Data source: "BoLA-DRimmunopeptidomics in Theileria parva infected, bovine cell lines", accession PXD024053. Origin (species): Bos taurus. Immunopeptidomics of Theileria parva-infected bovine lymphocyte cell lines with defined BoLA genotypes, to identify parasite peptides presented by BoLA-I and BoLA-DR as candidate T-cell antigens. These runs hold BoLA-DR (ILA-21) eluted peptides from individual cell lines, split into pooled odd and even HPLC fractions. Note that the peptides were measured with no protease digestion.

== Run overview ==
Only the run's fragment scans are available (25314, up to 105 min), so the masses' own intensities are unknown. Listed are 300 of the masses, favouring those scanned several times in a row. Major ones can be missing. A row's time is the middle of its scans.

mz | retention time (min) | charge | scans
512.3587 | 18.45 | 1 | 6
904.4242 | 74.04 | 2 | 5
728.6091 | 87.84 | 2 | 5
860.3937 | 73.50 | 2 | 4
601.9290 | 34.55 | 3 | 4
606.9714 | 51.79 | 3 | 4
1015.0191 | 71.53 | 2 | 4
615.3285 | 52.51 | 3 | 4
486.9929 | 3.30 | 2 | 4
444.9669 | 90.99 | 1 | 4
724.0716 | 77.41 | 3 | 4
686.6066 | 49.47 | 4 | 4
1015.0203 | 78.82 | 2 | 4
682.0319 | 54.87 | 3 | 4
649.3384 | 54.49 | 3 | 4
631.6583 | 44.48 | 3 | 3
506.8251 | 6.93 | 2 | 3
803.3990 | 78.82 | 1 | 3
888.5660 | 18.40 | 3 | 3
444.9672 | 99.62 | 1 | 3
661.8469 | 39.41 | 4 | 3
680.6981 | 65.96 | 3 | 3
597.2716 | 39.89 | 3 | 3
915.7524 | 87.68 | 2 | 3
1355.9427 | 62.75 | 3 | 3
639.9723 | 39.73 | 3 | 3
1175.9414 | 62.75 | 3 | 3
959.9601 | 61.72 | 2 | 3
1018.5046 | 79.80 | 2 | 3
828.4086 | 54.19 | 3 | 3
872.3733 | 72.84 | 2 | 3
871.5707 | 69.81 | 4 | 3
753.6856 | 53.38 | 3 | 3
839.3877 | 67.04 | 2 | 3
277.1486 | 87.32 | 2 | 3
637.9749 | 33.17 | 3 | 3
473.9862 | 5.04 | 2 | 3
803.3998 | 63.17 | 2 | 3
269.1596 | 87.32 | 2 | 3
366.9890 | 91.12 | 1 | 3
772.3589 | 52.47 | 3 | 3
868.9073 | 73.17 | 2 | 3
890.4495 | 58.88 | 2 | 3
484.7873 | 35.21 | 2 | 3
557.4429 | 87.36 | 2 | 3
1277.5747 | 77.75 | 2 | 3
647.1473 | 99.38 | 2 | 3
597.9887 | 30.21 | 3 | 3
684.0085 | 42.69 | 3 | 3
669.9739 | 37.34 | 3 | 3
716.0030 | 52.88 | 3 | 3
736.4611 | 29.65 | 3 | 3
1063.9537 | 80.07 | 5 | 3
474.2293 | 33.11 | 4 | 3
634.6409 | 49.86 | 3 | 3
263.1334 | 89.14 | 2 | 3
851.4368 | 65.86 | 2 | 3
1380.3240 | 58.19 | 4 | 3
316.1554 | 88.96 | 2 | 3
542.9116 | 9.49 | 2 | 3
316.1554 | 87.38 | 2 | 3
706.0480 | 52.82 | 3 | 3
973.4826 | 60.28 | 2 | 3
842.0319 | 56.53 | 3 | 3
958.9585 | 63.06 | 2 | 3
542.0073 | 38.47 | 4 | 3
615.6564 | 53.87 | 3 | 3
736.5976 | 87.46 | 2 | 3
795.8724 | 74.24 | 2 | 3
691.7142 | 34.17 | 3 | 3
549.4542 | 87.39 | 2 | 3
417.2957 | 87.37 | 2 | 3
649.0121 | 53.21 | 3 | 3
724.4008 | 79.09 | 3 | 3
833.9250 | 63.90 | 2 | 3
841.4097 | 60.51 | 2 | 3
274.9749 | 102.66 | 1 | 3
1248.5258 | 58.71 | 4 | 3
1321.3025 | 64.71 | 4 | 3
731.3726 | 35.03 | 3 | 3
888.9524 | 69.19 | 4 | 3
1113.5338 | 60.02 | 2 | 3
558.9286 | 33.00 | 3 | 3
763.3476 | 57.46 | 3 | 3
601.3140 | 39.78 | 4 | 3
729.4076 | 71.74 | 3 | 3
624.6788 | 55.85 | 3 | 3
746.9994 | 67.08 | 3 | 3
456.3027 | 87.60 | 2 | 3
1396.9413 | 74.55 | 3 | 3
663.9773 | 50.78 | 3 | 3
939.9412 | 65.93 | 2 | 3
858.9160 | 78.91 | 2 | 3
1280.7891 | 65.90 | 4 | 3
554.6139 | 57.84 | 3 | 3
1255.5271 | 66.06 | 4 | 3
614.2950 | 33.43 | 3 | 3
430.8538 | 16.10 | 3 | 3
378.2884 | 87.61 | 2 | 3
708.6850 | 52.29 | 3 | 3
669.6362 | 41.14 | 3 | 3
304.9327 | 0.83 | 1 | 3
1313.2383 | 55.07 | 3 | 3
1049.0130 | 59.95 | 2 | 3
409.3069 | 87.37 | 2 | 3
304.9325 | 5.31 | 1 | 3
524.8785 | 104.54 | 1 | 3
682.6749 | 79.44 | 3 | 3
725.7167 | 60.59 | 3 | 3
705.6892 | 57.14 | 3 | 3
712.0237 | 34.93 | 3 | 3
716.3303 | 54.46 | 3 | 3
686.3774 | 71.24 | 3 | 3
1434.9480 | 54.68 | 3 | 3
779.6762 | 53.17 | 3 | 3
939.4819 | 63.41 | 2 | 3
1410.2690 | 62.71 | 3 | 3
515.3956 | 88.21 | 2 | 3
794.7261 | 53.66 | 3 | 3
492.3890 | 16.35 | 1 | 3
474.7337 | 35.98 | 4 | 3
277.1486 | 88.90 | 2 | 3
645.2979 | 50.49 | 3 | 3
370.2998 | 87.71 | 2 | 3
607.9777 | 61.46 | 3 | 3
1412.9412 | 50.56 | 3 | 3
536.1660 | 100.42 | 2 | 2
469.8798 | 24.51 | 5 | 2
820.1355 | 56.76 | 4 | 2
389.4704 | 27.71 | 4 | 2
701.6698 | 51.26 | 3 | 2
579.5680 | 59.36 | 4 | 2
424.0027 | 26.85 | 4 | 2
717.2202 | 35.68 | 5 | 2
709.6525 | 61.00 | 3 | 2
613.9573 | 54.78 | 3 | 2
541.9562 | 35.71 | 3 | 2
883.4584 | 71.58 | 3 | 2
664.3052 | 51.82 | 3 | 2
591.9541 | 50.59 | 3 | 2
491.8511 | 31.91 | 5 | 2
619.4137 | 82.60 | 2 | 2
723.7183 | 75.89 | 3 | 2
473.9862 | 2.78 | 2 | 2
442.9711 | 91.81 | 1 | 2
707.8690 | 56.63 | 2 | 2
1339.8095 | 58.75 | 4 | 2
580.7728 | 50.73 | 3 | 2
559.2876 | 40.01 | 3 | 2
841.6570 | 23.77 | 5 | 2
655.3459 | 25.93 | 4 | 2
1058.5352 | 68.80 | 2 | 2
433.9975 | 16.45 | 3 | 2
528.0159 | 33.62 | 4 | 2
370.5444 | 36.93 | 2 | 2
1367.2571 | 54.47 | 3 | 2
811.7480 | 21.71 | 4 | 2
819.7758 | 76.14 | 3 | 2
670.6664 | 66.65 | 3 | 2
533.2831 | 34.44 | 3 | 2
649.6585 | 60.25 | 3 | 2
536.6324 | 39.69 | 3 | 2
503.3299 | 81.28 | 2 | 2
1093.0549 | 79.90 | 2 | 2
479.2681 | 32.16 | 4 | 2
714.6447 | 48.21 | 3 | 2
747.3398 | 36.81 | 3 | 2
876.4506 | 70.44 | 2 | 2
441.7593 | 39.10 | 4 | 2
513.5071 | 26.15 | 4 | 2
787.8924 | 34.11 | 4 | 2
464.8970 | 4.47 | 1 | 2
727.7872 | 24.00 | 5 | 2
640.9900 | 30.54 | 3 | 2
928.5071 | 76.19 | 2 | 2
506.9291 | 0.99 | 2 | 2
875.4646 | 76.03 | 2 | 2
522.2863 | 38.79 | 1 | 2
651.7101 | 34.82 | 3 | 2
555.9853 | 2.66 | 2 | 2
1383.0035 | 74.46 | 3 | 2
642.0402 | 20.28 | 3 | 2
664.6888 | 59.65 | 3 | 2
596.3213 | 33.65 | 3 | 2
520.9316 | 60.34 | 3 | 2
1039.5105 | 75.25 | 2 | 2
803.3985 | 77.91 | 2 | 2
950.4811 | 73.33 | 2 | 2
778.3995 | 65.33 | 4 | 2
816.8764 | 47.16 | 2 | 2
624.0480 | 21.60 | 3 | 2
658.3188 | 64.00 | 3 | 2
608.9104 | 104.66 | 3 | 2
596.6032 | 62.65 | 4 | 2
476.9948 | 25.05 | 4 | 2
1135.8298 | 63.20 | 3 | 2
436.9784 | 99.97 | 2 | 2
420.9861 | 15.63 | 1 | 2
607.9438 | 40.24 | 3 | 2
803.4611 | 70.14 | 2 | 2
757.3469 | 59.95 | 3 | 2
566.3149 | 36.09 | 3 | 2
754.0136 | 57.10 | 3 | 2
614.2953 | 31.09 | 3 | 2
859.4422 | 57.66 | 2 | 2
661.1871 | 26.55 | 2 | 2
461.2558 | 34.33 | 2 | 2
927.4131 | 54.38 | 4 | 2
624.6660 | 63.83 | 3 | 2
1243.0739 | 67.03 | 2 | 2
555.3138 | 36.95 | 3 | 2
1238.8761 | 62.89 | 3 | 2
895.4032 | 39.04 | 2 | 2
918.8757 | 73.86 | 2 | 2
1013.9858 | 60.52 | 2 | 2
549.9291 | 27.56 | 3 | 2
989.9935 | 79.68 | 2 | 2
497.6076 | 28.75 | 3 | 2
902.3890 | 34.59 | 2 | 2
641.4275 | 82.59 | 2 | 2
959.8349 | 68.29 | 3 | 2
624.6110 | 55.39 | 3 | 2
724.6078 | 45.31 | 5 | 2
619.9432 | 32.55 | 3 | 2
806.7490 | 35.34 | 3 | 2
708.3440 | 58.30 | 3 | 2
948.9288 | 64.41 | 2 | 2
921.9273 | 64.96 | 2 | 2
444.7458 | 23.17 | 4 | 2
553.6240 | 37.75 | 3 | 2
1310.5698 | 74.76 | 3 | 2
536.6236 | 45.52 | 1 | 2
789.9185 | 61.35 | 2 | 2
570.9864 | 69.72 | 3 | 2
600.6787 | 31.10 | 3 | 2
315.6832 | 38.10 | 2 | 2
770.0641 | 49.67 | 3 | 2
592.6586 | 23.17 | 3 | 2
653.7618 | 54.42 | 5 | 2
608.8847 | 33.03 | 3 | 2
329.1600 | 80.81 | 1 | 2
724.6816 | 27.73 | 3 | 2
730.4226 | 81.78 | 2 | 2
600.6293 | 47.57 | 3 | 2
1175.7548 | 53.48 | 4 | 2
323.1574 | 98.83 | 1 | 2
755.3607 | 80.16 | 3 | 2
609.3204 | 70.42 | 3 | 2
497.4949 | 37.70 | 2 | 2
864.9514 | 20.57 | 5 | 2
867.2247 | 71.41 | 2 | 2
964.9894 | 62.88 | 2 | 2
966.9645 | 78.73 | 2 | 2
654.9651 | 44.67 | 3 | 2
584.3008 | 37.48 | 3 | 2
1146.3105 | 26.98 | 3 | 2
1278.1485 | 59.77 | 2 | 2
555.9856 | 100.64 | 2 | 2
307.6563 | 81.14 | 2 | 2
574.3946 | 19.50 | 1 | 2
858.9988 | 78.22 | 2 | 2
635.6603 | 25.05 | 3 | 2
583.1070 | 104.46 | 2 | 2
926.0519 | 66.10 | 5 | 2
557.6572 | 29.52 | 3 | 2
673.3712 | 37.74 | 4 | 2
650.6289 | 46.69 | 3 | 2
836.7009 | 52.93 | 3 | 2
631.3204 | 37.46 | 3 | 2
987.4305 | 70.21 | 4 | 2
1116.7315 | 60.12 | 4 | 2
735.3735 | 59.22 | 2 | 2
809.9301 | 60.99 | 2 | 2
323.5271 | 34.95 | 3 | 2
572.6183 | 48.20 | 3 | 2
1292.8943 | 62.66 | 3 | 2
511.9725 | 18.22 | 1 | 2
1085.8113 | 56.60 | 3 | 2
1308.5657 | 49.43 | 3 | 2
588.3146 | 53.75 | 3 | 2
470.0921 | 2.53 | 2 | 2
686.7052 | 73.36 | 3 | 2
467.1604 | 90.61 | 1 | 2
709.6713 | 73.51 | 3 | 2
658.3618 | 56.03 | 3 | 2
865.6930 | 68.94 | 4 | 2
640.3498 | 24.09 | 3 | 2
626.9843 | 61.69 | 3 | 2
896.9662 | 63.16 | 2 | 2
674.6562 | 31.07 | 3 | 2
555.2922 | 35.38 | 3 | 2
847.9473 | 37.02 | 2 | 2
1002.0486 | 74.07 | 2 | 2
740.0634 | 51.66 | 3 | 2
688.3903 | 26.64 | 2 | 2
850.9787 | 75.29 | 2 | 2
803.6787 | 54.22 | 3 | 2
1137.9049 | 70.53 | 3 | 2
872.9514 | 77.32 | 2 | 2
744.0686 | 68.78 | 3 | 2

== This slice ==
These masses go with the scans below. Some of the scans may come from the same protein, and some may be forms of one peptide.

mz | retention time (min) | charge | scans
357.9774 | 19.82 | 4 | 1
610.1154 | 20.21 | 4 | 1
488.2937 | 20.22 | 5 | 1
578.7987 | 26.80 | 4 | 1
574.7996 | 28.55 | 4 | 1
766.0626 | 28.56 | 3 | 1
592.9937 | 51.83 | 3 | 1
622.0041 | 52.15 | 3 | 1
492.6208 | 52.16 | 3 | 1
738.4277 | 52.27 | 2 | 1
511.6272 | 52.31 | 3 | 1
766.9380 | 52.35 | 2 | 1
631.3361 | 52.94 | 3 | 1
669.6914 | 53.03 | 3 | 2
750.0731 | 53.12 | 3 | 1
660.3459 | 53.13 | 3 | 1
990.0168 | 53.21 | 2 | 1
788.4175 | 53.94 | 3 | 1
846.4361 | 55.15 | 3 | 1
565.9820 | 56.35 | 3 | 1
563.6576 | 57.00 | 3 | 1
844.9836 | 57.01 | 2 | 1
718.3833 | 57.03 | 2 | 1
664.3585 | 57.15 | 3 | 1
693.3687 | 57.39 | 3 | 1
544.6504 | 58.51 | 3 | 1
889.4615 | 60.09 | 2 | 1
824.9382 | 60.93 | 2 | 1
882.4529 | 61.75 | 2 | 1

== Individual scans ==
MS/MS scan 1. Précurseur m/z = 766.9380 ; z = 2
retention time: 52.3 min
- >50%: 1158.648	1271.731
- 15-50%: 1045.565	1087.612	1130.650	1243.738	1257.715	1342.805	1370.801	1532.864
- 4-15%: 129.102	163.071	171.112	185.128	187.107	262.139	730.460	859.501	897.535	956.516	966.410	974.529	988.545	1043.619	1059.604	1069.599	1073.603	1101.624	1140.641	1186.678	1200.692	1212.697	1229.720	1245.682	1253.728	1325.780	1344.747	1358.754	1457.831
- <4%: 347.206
Peak assignments: y2 (163.07); b2 (171.11); LA internal (185.13); VS internal (187.11); y3 (262.14); b7 (730.46); b8 (859.50); b9-H2O (956.52); b9 (974.53); b10-H2O (1069.60); b10 (1087.61); a11 (1130.65); b11-H2O (1140.64); b11 (1158.65); a12 (1243.74); b12-H2O (1253.73); b12 (1271.73); a13 (1342.81); y13-H2O (1344.75); b13 (1370.80); b14 (1457.83); parent (1532.86)
Rank 1: IGGFKKVEDLALVSG - 0.99
Source protein: Endonuclease/exonuclease/phosphatase family domain-containing protein 1 (EEPD1, Q3MHJ7)

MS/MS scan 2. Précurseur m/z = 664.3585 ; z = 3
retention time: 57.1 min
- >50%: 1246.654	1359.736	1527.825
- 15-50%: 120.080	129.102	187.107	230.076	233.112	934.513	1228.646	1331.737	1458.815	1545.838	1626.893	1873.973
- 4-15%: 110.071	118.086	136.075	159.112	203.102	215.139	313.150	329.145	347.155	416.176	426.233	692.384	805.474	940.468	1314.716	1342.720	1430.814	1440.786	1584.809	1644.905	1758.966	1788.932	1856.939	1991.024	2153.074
Peak assignments: y1 (118.09); imm. F (120.08); imm. Y (136.08); VS-CO internal (159.11); VS internal (187.11); ND internal (230.08); y2 (233.11); PTN internal (313.15); y3-H2O (329.15); y3 (347.16); SVND internal (416.18); PTNI internal (426.23); b5 (692.38); b6 (805.47); b7 (934.51); b10-H2O (1228.65); b10 (1246.65); a11 (1331.74); b11-NH3 (1342.72); b11 (1359.74); a12 (1430.81); b12-H2O (1440.79); b12 (1458.82); b13-H2O (1527.83); b13 (1545.84); b14-H2O (1626.89); b14 (1644.91); b16-NH3 (1856.94); b16 (1873.97)
Rank 1: KRPFYIEPTNIVSVNDV - 0.99
Source protein: Neutral amino acid transporter 9 (SLC38A9, A0A3Q1MJ94)

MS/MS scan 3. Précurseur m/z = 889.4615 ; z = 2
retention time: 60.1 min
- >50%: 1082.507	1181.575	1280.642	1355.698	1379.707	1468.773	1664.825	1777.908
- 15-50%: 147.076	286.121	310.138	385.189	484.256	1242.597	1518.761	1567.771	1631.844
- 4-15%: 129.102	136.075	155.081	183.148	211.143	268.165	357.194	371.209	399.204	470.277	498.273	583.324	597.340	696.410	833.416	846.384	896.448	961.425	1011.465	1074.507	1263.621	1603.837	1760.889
Peak assignments: imm. Y (136.08); y1 (147.08); PG internal (155.08); a2 (183.15); b2 (211.14); b3 (268.17); PGM internal (286.12); y2 (310.14); a4 (371.21); PGMV internal (385.19); b4 (399.20); a5 (470.28); PGMVV internal (484.26); b5 (498.27); PGMVVV internal (583.32); b6 (597.34); b7 (696.41); y7 (896.45); y8 (1011.47); y9 (1082.51); y10 (1181.58); y11-NH3 (1263.62); y11 (1280.64); b13 (1355.70); y12 (1379.71); b14 (1468.77); y14 (1567.77); a15 (1603.84); b15 (1631.84); y15 (1664.83); parent (1777.91)
Rank 1: IPGMVVVADRTSELYQ - 0.99
Source protein: Putative phospholipase B-like 2 (PLBD2, Q2KIY5)

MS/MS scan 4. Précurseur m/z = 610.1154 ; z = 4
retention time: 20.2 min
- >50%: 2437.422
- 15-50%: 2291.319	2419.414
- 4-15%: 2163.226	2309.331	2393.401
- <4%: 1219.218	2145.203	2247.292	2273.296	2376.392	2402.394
Peak assignments: parent++ (1219.22); b20-H2O (2145.20); b20 (2163.23); b21-H2O (2273.30); b21 (2291.32); parent (2437.42)
Rank 1: VRGQHTKTTGRRGRTVGVSKKK - 0.60; other - 0.40
Source protein: Small ribosomal subunit protein uS13 (RPS18, Q3T0R1), if the peptide is right

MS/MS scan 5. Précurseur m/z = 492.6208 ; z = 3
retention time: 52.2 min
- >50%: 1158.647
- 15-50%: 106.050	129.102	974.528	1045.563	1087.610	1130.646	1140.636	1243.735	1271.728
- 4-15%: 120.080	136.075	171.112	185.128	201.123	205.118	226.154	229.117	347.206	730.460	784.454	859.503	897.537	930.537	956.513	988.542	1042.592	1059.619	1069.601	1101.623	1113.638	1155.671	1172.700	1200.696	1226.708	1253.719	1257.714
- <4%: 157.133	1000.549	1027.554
Compared with scan 1, this peptide measures about 57.02 Da lighter. Shared peaks include scan 1's b2, b7, b8, b9, b10, b11 and b12. Shifted by that mass: that scan's y2 to 106.05 (y1 here), y3 to 205.12 (y2 here).
Peak assignments: y1 (106.05); imm. F (120.08); LA-CO internal (157.13); b2 (171.11); LA internal (185.13); VE-CO internal (201.12); y2 (205.12); VE internal (229.12); b7 (730.46); b8 (859.50); b9-H2O (956.51); b9 (974.53); a10 (1059.62); b10-H2O (1069.60); b10 (1087.61); b11-H2O (1140.64); b11 (1158.65); a12 (1243.74); b12-H2O (1253.72); b12 (1271.73)
Rank 1: IGGFKKVEDLALVS - 0.99
Source protein: Endonuclease/exonuclease/phosphatase family domain-containing protein 1 (EEPD1, Q3MHJ7)

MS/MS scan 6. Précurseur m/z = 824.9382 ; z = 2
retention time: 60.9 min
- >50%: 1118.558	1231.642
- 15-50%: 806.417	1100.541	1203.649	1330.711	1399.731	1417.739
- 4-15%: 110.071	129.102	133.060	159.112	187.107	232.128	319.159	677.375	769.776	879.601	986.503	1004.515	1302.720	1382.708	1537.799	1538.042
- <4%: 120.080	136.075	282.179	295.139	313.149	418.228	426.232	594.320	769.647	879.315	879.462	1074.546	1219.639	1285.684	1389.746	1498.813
Peak assignments: imm. F (120.08); y1 (133.06); imm. Y (136.08); VS-CO internal (159.11); VS internal (187.11); y2 (232.13); PTN-H2O internal (295.14); PTN internal (313.15); y3 (319.16); y4 (418.23); PTNI internal (426.23); b5 (677.38); b6 (806.42); b8-H2O (986.50); b8 (1004.52); b9-H2O (1100.54); b9 (1118.56); a10 (1203.65); b10 (1231.64); a11 (1302.72); b11 (1330.71); a12 (1389.75); b12-H2O (1399.73); b12 (1417.74)
Rank 1: RPFYIEPTNIVSVN - 0.99
Source protein: Neutral amino acid transporter 9 (SLC38A9, A0A3Q1MJ94)

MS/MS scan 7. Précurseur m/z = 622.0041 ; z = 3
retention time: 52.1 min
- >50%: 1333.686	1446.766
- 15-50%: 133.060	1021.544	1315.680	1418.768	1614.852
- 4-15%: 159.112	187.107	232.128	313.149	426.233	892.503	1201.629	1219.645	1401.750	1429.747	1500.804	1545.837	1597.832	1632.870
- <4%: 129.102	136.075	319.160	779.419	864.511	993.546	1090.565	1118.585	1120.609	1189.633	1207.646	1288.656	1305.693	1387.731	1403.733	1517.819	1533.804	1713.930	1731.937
Compared with scan 6, the neutral mass is about 215.13 Da heavier. Shared peaks include that scan's y1, y2 and y3. Moved by the same mass: that scan's b5 to 892.50 (b7 here), b6 to 1021.54 (b8 here), b8 to 1219.65 (b10 here), b9 to 1333.69 (b11 here), b10 to 1446.77 (b12 here).
Peak assignments: y1 (133.06); imm. Y (136.08); VS-CO internal (159.11); VS internal (187.11); y2 (232.13); PTN internal (313.15); y3 (319.16); PTNI internal (426.23); b6 (779.42); a7 (864.51); b7 (892.50); a8 (993.55); b8 (1021.54); b10-H2O (1201.63); b10 (1219.65); a11 (1305.69); b11-H2O (1315.68); b11 (1333.69); a12 (1418.77); b12-NH3 (1429.75); b12 (1446.77); b13 (1545.84); b14-H2O (1614.85); b14 (1632.87); b15-H2O (1713.93); b15 (1731.94)
Rank 1: SKRPFYIEPTNIVSVN - 0.99
Source protein: Neutral amino acid transporter 9 (SLC38A9, A0A3Q1MJ94)

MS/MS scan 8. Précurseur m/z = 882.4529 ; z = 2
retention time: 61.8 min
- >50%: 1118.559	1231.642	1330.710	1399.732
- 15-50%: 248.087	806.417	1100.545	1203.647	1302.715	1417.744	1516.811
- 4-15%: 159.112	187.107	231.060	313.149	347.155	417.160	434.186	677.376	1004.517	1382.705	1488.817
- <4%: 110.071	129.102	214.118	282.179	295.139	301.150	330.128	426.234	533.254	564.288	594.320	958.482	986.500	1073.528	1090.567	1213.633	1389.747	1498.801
Against scan 6, this peptide measures about 115.03 Da heavier. Recurring here: scan 6's b5, b6, b8, b9, b10, b11 and b12. Moved by the same mass: scan 6's y1 to 248.09 (y2 here), y2 to 347.16 (y3 here), y3 to 434.19 (y4 here), y4 to 533.25 (y5 here).
Peak assignments: VS-CO internal (159.11); VS internal (187.11); VN internal (214.12); y2-NH3 (231.06); y2 (248.09); PTN-H2O internal (295.14); SVN internal (301.15); PTN internal (313.15); y3-NH3 (330.13); y3 (347.16); y4-NH3 (417.16); PTNI internal (426.23); y4 (434.19); y5 (533.25); b4 (564.29); b5 (677.38); b6 (806.42); y9 (958.48); b8-H2O (986.50); b8 (1004.52); a9 (1090.57); b9-H2O (1100.55); b9 (1118.56); a10 (1203.65); b10-H2O (1213.63); b10 (1231.64); a11 (1302.72); b11 (1330.71); a12 (1389.75); b12-H2O (1399.73); b12 (1417.74); a13 (1488.82); b13-H2O (1498.80); b13 (1516.81)
Rank 1: RPFYIEPTNIVSVND - 0.99
Source protein: Neutral amino acid transporter 9 (SLC38A9, A0A3Q1MJ94)

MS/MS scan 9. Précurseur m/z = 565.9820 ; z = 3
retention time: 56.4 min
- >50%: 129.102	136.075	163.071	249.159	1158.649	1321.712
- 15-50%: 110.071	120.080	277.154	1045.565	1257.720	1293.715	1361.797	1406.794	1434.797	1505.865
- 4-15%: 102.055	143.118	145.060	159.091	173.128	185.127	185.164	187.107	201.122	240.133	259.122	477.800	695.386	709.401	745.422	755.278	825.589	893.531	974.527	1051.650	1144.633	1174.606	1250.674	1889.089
Against scan 1, the neutral mass is about 163.06 Da heavier. Shared peaks include scan 1's y2. Moved by the same mass: that scan's b7 to 893.53 (b8 here), b10 to 1250.67 (b11 here), b11 to 1321.71 (b12 here), b12 to 1434.80 (b13 here).
Peak assignments: imm. E (102.06); imm. F (120.08); imm. Y (136.08); y2-H2O (145.06); y2 (163.07); LA internal (185.13); VS internal (187.11); a2 (249.16); b2 (277.15); b8 (893.53); b11 (1250.67); a12 (1293.72); b12 (1321.71); a13 (1406.79); b13 (1434.80)
Rank 1: YIGGFKKVEDLALVSG - 0.90
Source protein: Endonuclease/exonuclease/phosphatase family domain-containing protein 1 (EEPD1, Q3MHJ7)

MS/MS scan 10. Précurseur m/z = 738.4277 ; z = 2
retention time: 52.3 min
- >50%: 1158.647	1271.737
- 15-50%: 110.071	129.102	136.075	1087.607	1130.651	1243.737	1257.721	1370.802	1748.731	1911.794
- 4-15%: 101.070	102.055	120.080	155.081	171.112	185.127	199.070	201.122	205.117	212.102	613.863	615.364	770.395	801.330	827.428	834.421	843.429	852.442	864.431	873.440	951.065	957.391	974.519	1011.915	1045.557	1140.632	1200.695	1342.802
The same neutral mass as scan 5, at another charge and at about the same time. Shared peaks include that scan's b2, b9, b10, b11, b12 and y2.
Peak assignments: imm. E (102.06); imm. F (120.08); b2 (171.11); LA internal (185.13); y2 (205.12); b9 (974.52); b10 (1087.61); a11 (1130.65); b11-H2O (1140.63); b11 (1158.65); a12 (1243.74); b12 (1271.74); a13 (1342.80); b13 (1370.80)
Rank 1: IGGFKKVEDLALVS - 0.90
Source protein: Endonuclease/exonuclease/phosphatase family domain-containing protein 1 (EEPD1, Q3MHJ7)

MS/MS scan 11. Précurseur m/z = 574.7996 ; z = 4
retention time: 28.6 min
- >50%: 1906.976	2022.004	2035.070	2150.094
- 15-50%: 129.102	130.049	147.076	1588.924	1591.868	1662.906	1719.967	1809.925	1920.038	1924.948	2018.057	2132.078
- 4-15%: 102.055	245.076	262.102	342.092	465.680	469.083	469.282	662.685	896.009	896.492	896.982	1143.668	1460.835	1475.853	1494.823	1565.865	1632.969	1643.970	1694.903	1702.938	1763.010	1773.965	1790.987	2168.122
Peak assignments: imm. E (102.06); y1-NH3 (130.05); y1 (147.08); y2-NH3 (245.08); y2 (262.10); b15++ (896.01); b12 (1475.85); b13 (1588.92); b14-NH3 (1702.94); b14 (1719.97); a15 (1763.01); b15-NH3 (1773.97); b15 (1790.99); b16 (1920.04); b17-NH3 (2018.06); b17 (2035.07); b18-H2O (2132.08); b18 (2150.09)
Rank 1: KPPVRKFVHEKEIMAEDDQ - 0.90
Source protein: Dynein light intermediate chain (DYNC1LI1, A0AAA9T781)

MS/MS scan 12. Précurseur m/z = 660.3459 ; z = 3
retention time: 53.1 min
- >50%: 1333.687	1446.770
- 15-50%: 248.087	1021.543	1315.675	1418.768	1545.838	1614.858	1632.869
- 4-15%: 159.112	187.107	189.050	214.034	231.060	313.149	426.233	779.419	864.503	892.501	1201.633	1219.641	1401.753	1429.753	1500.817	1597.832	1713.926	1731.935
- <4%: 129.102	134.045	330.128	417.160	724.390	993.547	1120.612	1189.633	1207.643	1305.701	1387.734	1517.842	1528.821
Compared with scan 7, this peptide measures about 115.03 Da heavier. Shared peaks include scan 7's b7, b8, b10, b11, b12, b13, b14 and b15. Shifted by that mass: scan 7's y1 to 248.09 (y2 here).
Peak assignments: y1 (134.05); VS-CO internal (159.11); VS internal (187.11); y2-NH3 (231.06); y2 (248.09); PTN internal (313.15); y3-NH3 (330.13); y4-NH3 (417.16); PTNI internal (426.23); b6 (779.42); a7 (864.50); b7 (892.50); a8 (993.55); b8 (1021.54); b10-H2O (1201.63); b10 (1219.64); b11-H2O (1315.68); b11 (1333.69); a12 (1418.77); b12-NH3 (1429.75); b12 (1446.77); a13 (1517.84); b13-NH3 (1528.82); b13 (1545.84); b14-H2O (1614.86); b14 (1632.87); b15-H2O (1713.93); b15 (1731.94)
Rank 1: SKRPFYIEPTNIVSVND - 0.99
Source protein: Neutral amino acid transporter 9 (SLC38A9, A0A3Q1MJ94)

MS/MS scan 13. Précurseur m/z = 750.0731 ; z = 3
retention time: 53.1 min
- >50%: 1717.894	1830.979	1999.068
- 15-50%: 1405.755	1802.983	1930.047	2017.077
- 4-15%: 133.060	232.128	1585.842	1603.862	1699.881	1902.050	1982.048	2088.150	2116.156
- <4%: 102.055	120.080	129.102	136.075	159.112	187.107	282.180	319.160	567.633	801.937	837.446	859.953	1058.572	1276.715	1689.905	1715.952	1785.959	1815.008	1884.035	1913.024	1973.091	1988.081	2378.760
Against scan 7, this peptide measures about 384.21 Da heavier. Recurring here: scan 7's y1, y2 and y3. Moved by the same mass: scan 7's b7 to 1276.72 (b10 here), b8 to 1405.76 (b11 here), b10 to 1603.86 (b13 here), b11 to 1717.89 (b14 here), b12 to 1830.98 (b15 here).
Peak assignments: imm. E (102.06); imm. F (120.08); y1 (133.06); imm. Y (136.08); VS-CO internal (159.11); VS internal (187.11); y2 (232.13); y3 (319.16); b18++ (1058.57); b10 (1276.72); b11 (1405.76); b13-H2O (1585.84); b13 (1603.86); a14 (1689.91); b14-H2O (1699.88); b14 (1717.89); a15 (1802.98); b15 (1830.98); a16 (1902.05); b16-NH3 (1913.02); b16 (1930.05); b17-H2O (1999.07); b17 (2017.08); a18 (2088.15); b18 (2116.16)
Rank 1: DIRSKRPFYIEPTNIVSVN - 0.90
Source protein: Neutral amino acid transporter 9 (SLC38A9, A0A3Q1MJ94)

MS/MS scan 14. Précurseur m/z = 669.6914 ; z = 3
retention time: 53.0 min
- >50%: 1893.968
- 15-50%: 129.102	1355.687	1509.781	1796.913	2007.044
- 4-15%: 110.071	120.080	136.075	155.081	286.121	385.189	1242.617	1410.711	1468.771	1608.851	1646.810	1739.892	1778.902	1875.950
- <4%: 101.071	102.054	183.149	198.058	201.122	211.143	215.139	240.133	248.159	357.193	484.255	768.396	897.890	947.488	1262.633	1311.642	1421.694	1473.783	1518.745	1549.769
Compared with scan 3, the neutral mass is about 229.14 Da heavier. Recurring here: scan 3's b2, b13 and b14. Shifted by that mass: scan 3's y9 to 1311.64 (y11 here), y10 to 1410.71 (y12 here), y11 to 1509.78 (y13 here), y12 to 1608.85 (y14 here), y14 to 1796.91 (y16 here).
Peak assignments: imm. Q (101.07); y1-H2O (102.05); imm. Y (136.08); PG internal (155.08); a2 (183.15); b2 (211.14); y2 (248.16); PGM internal (286.12); PGMV internal (385.19); PGMVV internal (484.26); y17++ (947.49); y11 (1311.64); b13 (1355.69); y12 (1410.71); b14 (1468.77); y13 (1509.78); y14 (1608.85); y15 (1739.89); y16-H2O (1778.90); y16 (1796.91); y17-H2O (1875.95); y17 (1893.97); parent (2007.04)
Rank 1: IPGMVVVADRTSELYQKT - 0.99
Source protein: Putative phospholipase B-like 2 (PLBD2, Q2KIY5)

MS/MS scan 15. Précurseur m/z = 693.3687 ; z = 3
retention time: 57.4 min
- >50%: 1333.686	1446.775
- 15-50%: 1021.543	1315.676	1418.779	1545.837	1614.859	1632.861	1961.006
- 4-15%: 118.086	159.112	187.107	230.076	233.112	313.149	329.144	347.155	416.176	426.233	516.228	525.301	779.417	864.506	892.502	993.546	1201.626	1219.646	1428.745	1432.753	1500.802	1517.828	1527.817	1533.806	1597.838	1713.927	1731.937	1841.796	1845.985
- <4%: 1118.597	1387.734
Relative to scan 2, the neutral mass is about 87.03 Da heavier. Shared peaks include that scan's y1, y2 and y3. Moved by the same mass: that scan's b5 to 779.42 (b6 here), b6 to 892.50 (b7 here), b7 to 1021.54 (b8 here), b10 to 1333.69 (b11 here), b11 to 1446.78 (b12 here).
Peak assignments: y1 (118.09); VS-CO internal (159.11); VS internal (187.11); ND internal (230.08); y2 (233.11); PTN internal (313.15); y3-H2O (329.14); y3 (347.16); SVND internal (416.18); PTNI internal (426.23); y5-NH3 (516.23); PTNIV internal (525.30); b6 (779.42); a7 (864.51); b7 (892.50); a8 (993.55); b8 (1021.54); b9 (1118.60); b10-H2O (1201.63); b10 (1219.65); b11-H2O (1315.68); b11 (1333.69); a12 (1418.78); b12 (1446.78); b13-H2O (1527.82); b13 (1545.84); b14-H2O (1614.86); b14 (1632.86); b15-H2O (1713.93); b15 (1731.94); b16 (1845.99); b17 (1961.01)
Rank 1: SKRPFYIEPTNIVSVNDV - 0.99
Source protein: Neutral amino acid transporter 9 (SLC38A9, A0A3Q1MJ94)

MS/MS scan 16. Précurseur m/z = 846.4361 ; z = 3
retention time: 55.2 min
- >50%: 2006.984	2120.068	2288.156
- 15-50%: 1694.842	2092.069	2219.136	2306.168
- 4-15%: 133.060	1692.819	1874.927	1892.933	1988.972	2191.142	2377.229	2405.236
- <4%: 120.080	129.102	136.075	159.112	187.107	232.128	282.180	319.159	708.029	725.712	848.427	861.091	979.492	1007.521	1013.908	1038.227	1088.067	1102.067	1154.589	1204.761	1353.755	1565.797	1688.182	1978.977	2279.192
Against scan 13, this peptide measures about 289.09 Da heavier. Shared peaks include scan 13's y1, y2 and y3. Shifted by that mass: that scan's b10 to 1565.80 (b13 here), b11 to 1694.84 (b14 here), b13 to 1892.93 (b16 here), b14 to 2006.98 (b17 here), b15 to 2120.07 (b18 here).
Peak assignments: imm. F (120.08); y1 (133.06); imm. Y (136.08); VS-CO internal (159.11); VS internal (187.11); y2 (232.13); y3 (319.16); b13 (1565.80); b14 (1694.84); b16-H2O (1874.93); b16 (1892.93); a17 (1978.98); b17-H2O (1988.97); b17 (2006.98); a18 (2092.07); b18 (2120.07); a19 (2191.14); b19 (2219.14); b20-H2O (2288.16); b20 (2306.17); a21 (2377.23); b21 (2405.24)
Rank 1: DSSDIRSKRPFYIEPTNIVSVN - 0.90
Source protein: Neutral amino acid transporter 9 (SLC38A9, A0A3Q1MJ94)

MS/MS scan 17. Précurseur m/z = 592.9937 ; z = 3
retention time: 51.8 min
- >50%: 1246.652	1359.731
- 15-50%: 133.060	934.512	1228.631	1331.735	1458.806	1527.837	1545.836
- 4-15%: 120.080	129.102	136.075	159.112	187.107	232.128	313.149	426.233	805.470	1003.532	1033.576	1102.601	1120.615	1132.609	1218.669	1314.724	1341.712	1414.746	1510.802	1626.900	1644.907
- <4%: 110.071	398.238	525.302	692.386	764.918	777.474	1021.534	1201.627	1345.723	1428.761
Relative to scan 7, this peptide measures about 87.03 Da lighter. Recurring here: scan 7's y1 and y2. Moved by the same mass: scan 7's b6 to 692.39 (b5 here), b7 to 805.47 (b6 here), b8 to 934.51 (b7 here), b10 to 1132.61 (b9 here), b11 to 1246.65 (b10 here).
Peak assignments: imm. F (120.08); y1 (133.06); imm. Y (136.08); VS-CO internal (159.11); VS internal (187.11); y2 (232.13); PTN internal (313.15); PTNI internal (426.23); PTNIV internal (525.30); b5 (692.39); a6 (777.47); b6 (805.47); b7 (934.51); b9 (1132.61); b10 (1246.65); a11 (1331.74); b11 (1359.73); b12 (1458.81); b13-H2O (1527.84); b13 (1545.84); b14-H2O (1626.90); b14 (1644.91)
Rank 1: KRPFYIEPTNIVSVN - 0.99
Source protein: Neutral amino acid transporter 9 (SLC38A9, A0A3Q1MJ94)

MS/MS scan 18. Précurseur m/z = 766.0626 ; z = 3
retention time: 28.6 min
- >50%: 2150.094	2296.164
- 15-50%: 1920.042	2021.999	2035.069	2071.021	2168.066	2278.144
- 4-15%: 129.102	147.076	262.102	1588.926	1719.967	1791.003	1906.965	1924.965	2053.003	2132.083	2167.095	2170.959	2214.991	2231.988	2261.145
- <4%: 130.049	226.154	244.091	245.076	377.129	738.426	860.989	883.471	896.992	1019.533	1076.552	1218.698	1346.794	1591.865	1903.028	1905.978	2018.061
The same neutral mass as scan 11, at another charge and at about the same time. Shared peaks include that scan's b13, b14, b15, b16, b17, b18, y1 and y2.
Peak assignments: y1-NH3 (130.05); y1 (147.08); b2 (226.15); y2-H2O (244.09); y2-NH3 (245.08); y2 (262.10); y3 (377.13); b12++ (738.43); b10 (1218.70); b11 (1346.79); b13 (1588.93); b14 (1719.97); b15 (1791.00); b16-NH3 (1903.03); b16 (1920.04); b17-NH3 (2018.06); b17 (2035.07); y17-H2O (2053.00); y17 (2071.02); b18-H2O (2132.08); b18 (2150.09); y18 (2168.07); parent (2296.16)
Rank 1: KPPVRKFVHEKEIMAEDDQ - 0.99
Source protein: Dynein light intermediate chain (DYNC1LI1, A0AAA9T781)

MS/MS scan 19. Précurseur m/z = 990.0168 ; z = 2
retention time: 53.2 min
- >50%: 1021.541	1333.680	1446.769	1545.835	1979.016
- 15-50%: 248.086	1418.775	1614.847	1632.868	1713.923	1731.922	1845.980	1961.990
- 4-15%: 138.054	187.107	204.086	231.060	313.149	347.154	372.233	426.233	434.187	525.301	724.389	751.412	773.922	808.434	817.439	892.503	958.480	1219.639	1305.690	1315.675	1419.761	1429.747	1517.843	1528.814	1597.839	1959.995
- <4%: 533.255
Same neutral mass as scan 12, in a different charge state and at about the same time. Shared peaks include that scan's b8, b10, b11, b12, b13, b14, b15 and y2.
Peak assignments: VS internal (187.11); y2-NH3 (231.06); y2 (248.09); PTN internal (313.15); y3 (347.15); b3 (372.23); PTNI internal (426.23); y4 (434.19); PTNIV internal (525.30); y5 (533.26); b7 (892.50); y9 (958.48); b8 (1021.54); b10 (1219.64); a11 (1305.69); b11-H2O (1315.68); b11 (1333.68); a12 (1418.78); b12-NH3 (1429.75); b12 (1446.77); a13 (1517.84); b13-NH3 (1528.81); b13 (1545.84); b14-H2O (1614.85); b14 (1632.87); b15-H2O (1713.92); b15 (1731.92); b16 (1845.98); parent (1979.02)
Rank 1: SKRPFYIEPTNIVSVND - 0.99
Source protein: Neutral amino acid transporter 9 (SLC38A9, A0A3Q1MJ94)

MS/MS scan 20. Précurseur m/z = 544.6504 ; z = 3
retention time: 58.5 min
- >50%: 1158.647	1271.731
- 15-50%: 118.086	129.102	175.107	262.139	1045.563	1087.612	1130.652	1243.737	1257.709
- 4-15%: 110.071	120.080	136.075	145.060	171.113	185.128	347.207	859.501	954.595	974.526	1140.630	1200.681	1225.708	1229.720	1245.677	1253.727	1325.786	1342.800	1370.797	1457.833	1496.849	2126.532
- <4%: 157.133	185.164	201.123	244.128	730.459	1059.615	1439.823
Against scan 1, this peptide measures about 99.07 Da heavier. The peaks in common include that scan's b7, b8, b9, b10, b11, b12, b13 and b14. Moved by the same mass: scan 1's y2 to 262.14 (y3 here).
Peak assignments: y1 (118.09); imm. F (120.08); SG internal (145.06); LA-CO internal (157.13); b2 (171.11); y2 (175.11); LA internal (185.13); y3-H2O (244.13); y3 (262.14); b7 (730.46); b8 (859.50); b9 (974.53); a10 (1059.62); b10 (1087.61); a11 (1130.65); b11-H2O (1140.63); b11 (1158.65); a12 (1243.74); b12-H2O (1253.73); b12 (1271.73); a13 (1342.80); b13 (1370.80); b14-H2O (1439.82); b14 (1457.83); b15-H2O (1496.85)
Rank 1: IGGFKKVEDLALVSGV - 0.99
Source protein: Endonuclease/exonuclease/phosphatase family domain-containing protein 1 (EEPD1, Q3MHJ7)

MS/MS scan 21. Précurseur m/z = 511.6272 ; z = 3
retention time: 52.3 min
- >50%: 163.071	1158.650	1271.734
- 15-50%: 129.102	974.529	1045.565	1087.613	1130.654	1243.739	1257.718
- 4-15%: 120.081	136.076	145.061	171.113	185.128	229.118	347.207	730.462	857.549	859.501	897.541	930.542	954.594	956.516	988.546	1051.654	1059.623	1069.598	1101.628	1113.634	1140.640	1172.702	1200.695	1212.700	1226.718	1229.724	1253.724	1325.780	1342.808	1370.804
Same neutral mass as scan 1, at another charge and at about the same time. Recurring here: scan 1's b7, b8, b9, b10, b11, b12, b13 and y2.
Peak assignments: imm. F (120.08); y2-H2O (145.06); y2 (163.07); b2 (171.11); LA internal (185.13); VE internal (229.12); b7 (730.46); b8 (859.50); b9-H2O (956.52); b9 (974.53); a10 (1059.62); b10-H2O (1069.60); b10 (1087.61); a11 (1130.65); b11-H2O (1140.64); b11 (1158.65); a12 (1243.74); b12-H2O (1253.72); b12 (1271.73); a13 (1342.81); b13 (1370.80)
Rank 1: IGGFKKVEDLALVSG - 0.99
Source protein: Endonuclease/exonuclease/phosphatase family domain-containing protein 1 (EEPD1, Q3MHJ7)

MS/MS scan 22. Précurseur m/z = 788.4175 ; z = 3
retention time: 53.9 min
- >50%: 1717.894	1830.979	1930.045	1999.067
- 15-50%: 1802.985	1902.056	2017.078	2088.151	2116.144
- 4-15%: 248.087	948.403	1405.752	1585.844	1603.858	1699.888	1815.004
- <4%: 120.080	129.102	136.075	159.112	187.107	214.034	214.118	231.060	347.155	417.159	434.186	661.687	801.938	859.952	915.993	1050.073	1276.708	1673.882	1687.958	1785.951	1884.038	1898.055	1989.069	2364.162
Relative to scan 13, this peptide measures about 115.03 Da heavier. Shared peaks include scan 13's b10, b11, b13, b14, b15, b16, b17 and b18. Moved by the same mass: that scan's y1 to 248.09 (y2 here), y2 to 347.16 (y3 here), y3 to 434.19 (y4 here).
Peak assignments: imm. F (120.08); imm. Y (136.08); VS-CO internal (159.11); VS internal (187.11); VN internal (214.12); y2-NH3 (231.06); y2 (248.09); y3 (347.16); y4-NH3 (417.16); y4 (434.19); b15++ (915.99); b18-NH3++ (1050.07); b10 (1276.71); b11 (1405.75); b13-H2O (1585.84); b13 (1603.86); b14-H2O (1699.89); b14 (1717.89); a15 (1802.99); b15 (1830.98); a16 (1902.06); b16 (1930.05); b17-H2O (1999.07); b17 (2017.08); a18 (2088.15); b18 (2116.14)
Rank 1: DIRSKRPFYIEPTNIVSVND - 0.90
Source protein: Neutral amino acid transporter 9 (SLC38A9, A0A3Q1MJ94)

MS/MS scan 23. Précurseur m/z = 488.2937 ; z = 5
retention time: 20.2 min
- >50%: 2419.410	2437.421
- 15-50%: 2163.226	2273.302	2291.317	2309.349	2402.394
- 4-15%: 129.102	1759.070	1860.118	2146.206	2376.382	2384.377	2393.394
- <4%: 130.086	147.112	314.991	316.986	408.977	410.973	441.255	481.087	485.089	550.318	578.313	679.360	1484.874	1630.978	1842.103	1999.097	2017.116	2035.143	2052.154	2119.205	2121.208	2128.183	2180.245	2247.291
Peak assignments: y1-H2O (129.10); y1-NH3 (130.09); y1 (147.11); b4 (441.26); a5 (550.32); b5 (578.31); b6 (679.36); y15 (1630.98); y16 (1759.07); y17-H2O (1842.10); y17 (1860.12); b19-H2O (2017.12); b19 (2035.14); b20-NH3 (2146.21); b20 (2163.23); b21-H2O (2273.30); b21 (2291.32); parent (2437.42)
Rank 1: VRGQHTKTTGRRGRTVGVSKKK - 0.90
Source protein: Small ribosomal subunit protein uS13 (RPS18, Q3T0R1)

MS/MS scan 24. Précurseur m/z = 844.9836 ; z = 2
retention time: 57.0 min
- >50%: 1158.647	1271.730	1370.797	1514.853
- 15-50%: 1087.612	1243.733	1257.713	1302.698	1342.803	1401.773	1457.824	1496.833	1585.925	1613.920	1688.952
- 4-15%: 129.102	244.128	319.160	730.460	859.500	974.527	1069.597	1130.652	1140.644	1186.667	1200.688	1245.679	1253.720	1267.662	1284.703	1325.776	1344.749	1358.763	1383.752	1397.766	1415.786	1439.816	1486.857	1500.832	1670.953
Compared with scan 20, this peptide measures about 57.02 Da heavier. Recurring here: that scan's b7, b8, b9, b10, b11, b12, b13 and b14. Moved by the same mass: that scan's y3 to 319.16 (y4 here).
Peak assignments: VSG internal (244.13); y4 (319.16); b7 (730.46); b8 (859.50); b9 (974.53); b10-H2O (1069.60); b10 (1087.61); a11 (1130.65); b11-H2O (1140.64); b11 (1158.65); y12 (1186.67); a12 (1243.73); b12-H2O (1253.72); b12 (1271.73); a13 (1342.80); b13 (1370.80); b14-H2O (1439.82); b14 (1457.82); a15 (1486.86); b15-H2O (1496.83); y15-H2O (1500.83); b15 (1514.85); a16 (1585.93); b16 (1613.92); parent (1688.95)
Rank 1: IGGFKKVEDLALVSGVG - 0.99
Source protein: Endonuclease/exonuclease/phosphatase family domain-containing protein 1 (EEPD1, Q3MHJ7)

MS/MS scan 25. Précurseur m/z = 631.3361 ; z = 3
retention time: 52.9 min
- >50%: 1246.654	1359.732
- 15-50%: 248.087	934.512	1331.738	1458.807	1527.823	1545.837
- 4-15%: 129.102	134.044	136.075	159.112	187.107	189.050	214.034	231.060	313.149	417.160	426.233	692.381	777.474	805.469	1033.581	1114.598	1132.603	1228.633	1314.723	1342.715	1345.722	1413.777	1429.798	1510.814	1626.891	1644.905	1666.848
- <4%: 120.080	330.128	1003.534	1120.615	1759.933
Relative to scan 12, this peptide measures about 87.03 Da lighter. Recurring here: scan 12's y1 and y2. Shifted by that mass: that scan's b6 to 692.38 (b5 here), b7 to 805.47 (b6 here), b8 to 934.51 (b7 here), b10 to 1132.60 (b9 here), b11 to 1246.65 (b10 here).
Peak assignments: imm. F (120.08); y1 (134.04); imm. Y (136.08); VS-CO internal (159.11); VS internal (187.11); y2-NH3 (231.06); y2 (248.09); PTN internal (313.15); y3-NH3 (330.13); y4-NH3 (417.16); PTNI internal (426.23); b5 (692.38); a6 (777.47); b6 (805.47); b7 (934.51); b9-H2O (1114.60); b9 (1132.60); b10-H2O (1228.63); b10 (1246.65); a11 (1331.74); b11-NH3 (1342.72); b11 (1359.73); b12 (1458.81); b13-H2O (1527.82); b13 (1545.84); b14-H2O (1626.89); b14 (1644.91)
Rank 1: KRPFYIEPTNIVSVND - 0.99
Source protein: Neutral amino acid transporter 9 (SLC38A9, A0A3Q1MJ94)

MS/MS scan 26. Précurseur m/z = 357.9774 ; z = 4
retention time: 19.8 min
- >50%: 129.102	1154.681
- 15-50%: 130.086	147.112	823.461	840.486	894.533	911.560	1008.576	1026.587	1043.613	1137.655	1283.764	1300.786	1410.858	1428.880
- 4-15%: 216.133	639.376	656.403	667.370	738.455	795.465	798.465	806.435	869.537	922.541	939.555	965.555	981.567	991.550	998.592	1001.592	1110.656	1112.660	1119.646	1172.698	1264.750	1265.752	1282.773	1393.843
Against scan 23, the neutral mass is about 1008.55 Da lighter. Shared peaks include scan 23's y1. Moved by the same mass: scan 23's b19 to 1026.59 (b10 here), b20 to 1154.68 (b11 here), b21 to 1282.77 (b12 here).
Peak assignments: y1-H2O (129.10); y1-NH3 (130.09); y1 (147.11); SK internal (216.13); b6-NH3 (667.37); b8-NH3 (823.46); b8 (840.49); a9 (911.56); b9 (939.56); a10 (998.59); b10-H2O (1008.58); b10 (1026.59); b11-NH3 (1137.66); b11 (1154.68); b12-NH3 (1265.75); b12 (1282.77); parent (1428.88)
Rank 1: GRRGRTVGVSKKK - 0.90
Source protein: Small ribosomal subunit protein uS13 (RPS18, Q3T0R1)

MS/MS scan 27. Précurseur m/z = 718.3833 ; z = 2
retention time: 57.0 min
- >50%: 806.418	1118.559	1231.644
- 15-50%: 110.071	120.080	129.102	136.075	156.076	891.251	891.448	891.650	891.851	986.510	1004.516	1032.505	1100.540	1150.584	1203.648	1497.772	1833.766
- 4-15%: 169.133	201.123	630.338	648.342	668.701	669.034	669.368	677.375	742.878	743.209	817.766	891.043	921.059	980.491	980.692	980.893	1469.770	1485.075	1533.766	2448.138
Compared with scan 6, the neutral mass is about 213.11 Da lighter. Shared peaks include scan 6's b5, b6, b8, b9 and b10.
Peak assignments: imm. F (120.08); imm. Y (136.08); y6 (630.34); b5 (677.38); b6 (806.42); b8-H2O (986.51); b8 (1004.52); b9-H2O (1100.54); b9 (1118.56); a10 (1203.65); b10 (1231.64)
Rank 1: RPFYIEPTNIVS - 0.90
Source protein: Neutral amino acid transporter 9 (SLC38A9, A0A3Q1MJ94)

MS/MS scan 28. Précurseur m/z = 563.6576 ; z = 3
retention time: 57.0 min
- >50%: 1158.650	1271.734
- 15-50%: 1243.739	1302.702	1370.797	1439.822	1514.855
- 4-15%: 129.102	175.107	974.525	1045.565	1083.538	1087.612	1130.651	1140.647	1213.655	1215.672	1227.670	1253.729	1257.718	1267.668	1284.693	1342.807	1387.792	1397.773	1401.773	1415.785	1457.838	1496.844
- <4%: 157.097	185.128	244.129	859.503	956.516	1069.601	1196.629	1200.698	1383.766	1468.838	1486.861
The same neutral mass as scan 24, at another charge and at about the same time. The peaks in common include that scan's b8, b9, b10, b11, b12, b13, b14 and b15.
Peak assignments: y2-H2O (157.10); y2 (175.11); LA internal (185.13); VSG internal (244.13); b8 (859.50); b9-H2O (956.52); b9 (974.53); b10-H2O (1069.60); b10 (1087.61); a11 (1130.65); b11-H2O (1140.65); b11 (1158.65); a12 (1243.74); b12-H2O (1253.73); b12 (1271.73); a13 (1342.81); b13 (1370.80); b14-H2O (1439.82); b14 (1457.84); a15 (1486.86); b15-H2O (1496.84); b15 (1514.86)
Rank 1: IGGFKKVEDLALVSGVG - 0.99
Source protein: Endonuclease/exonuclease/phosphatase family domain-containing protein 1 (EEPD1, Q3MHJ7)

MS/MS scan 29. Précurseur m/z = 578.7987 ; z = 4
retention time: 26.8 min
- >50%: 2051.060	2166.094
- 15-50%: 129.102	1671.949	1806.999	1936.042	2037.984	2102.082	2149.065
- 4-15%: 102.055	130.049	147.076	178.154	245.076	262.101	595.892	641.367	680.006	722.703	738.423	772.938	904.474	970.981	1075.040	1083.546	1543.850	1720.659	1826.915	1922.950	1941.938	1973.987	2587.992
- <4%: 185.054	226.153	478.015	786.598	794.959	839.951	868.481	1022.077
Against scan 11, the neutral mass is about 16.00 Da heavier. The peaks in common include scan 11's y1 and y2. Shifted by that mass: that scan's b15 to 1807.00, b16 to 1936.04, b17 to 2051.06, b18 to 2166.09.
Peak assignments: imm. E (102.06); y1-NH3 (130.05); y1 (147.08); b2 (226.15); y2-NH3 (245.08); y2 (262.10); b18+++ (722.70); b12++ (738.42); b13++ (794.96); b14++ (868.48); b18-NH3++ (1075.04); b18++ (1083.55); b14-CH4SO (1671.95); b15 (1807.00); b16 (1936.04); b17 (2051.06); b18-CH4SO (2102.08); b18-NH3 (2149.07); b18 (2166.09)
Rank 1: KPPVRKFVHEKEIM[+15.9949]AEDDQ - 0.90
Source protein: Dynein light intermediate chain (DYNC1LI1, A0AAA9T781)

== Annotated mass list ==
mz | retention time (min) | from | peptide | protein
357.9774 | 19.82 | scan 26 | GRRGRTVGVSKKK | RPS18
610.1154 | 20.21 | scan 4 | VRGQHTKTTGRRGRTVGVSKKK (uncertain) | RPS18, if the peptide is right
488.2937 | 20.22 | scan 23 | VRGQHTKTTGRRGRTVGVSKKK | RPS18
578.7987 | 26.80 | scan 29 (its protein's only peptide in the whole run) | KPPVRKFVHEKEIM[+15.9949]AEDDQ | DYNC1LI1 (rests on one peptide)
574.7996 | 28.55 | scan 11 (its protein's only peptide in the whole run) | KPPVRKFVHEKEIMAEDDQ | DYNC1LI1 (rests on one peptide)
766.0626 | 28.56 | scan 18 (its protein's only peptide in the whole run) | KPPVRKFVHEKEIMAEDDQ | DYNC1LI1 (rests on one peptide)
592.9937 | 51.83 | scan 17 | KRPFYIEPTNIVSVN | SLC38A9
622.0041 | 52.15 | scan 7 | SKRPFYIEPTNIVSVN | SLC38A9
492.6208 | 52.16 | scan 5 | IGGFKKVEDLALVS | EEPD1
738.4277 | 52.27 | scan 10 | IGGFKKVEDLALVS | EEPD1
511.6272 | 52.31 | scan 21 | IGGFKKVEDLALVSG | EEPD1
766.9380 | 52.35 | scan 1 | IGGFKKVEDLALVSG | EEPD1
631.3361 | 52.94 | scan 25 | KRPFYIEPTNIVSVND | SLC38A9
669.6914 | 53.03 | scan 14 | IPGMVVVADRTSELYQKT | PLBD2
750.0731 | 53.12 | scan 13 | DIRSKRPFYIEPTNIVSVN | SLC38A9
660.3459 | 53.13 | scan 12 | SKRPFYIEPTNIVSVND | SLC38A9
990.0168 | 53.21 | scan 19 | SKRPFYIEPTNIVSVND | SLC38A9
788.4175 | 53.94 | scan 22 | DIRSKRPFYIEPTNIVSVND | SLC38A9
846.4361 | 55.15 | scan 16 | DSSDIRSKRPFYIEPTNIVSVN | SLC38A9
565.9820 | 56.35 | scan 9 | YIGGFKKVEDLALVSG | EEPD1
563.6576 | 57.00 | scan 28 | IGGFKKVEDLALVSGVG | EEPD1
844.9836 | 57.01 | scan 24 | IGGFKKVEDLALVSGVG | EEPD1
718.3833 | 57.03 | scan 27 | RPFYIEPTNIVS | SLC38A9
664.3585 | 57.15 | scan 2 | KRPFYIEPTNIVSVNDV | SLC38A9
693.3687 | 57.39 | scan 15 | SKRPFYIEPTNIVSVNDV | SLC38A9
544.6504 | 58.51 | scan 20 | IGGFKKVEDLALVSGV | EEPD1
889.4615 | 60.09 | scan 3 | IPGMVVVADRTSELYQ | PLBD2
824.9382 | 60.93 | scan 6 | RPFYIEPTNIVSVN | SLC38A9
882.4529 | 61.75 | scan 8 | RPFYIEPTNIVSVND | SLC38A9

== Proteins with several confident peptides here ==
- Scans 1, 5, 9, 10, 20, 21, 24 and 28: 5 peptides of Endonuclease/exonuclease/phosphatase family domain-containing protein 1 (EEPD1, Q3MHJ7). These scans cover residues 70-87 of its 571 residues.
- Scans 2, 6, 7, 8, 12, 13, 15, 16, 17, 19, 22, 25 and 27: 12 peptides of Neutral amino acid transporter 9 (SLC38A9, A0A3Q1MJ94). These scans cover residues 88-111 of its 619 residues.
- Scans 3 and 14: 2 peptides of Putative phospholipase B-like 2 (PLBD2, Q2KIY5). These scans cover residues 404-421 of its 589 residues.
- Scans 23 and 26: 2 peptides of Small ribosomal subunit protein uS13 (RPS18, Q3T0R1). These scans cover residues 131-152 of its 152 residues. Scan 4 may belong here too.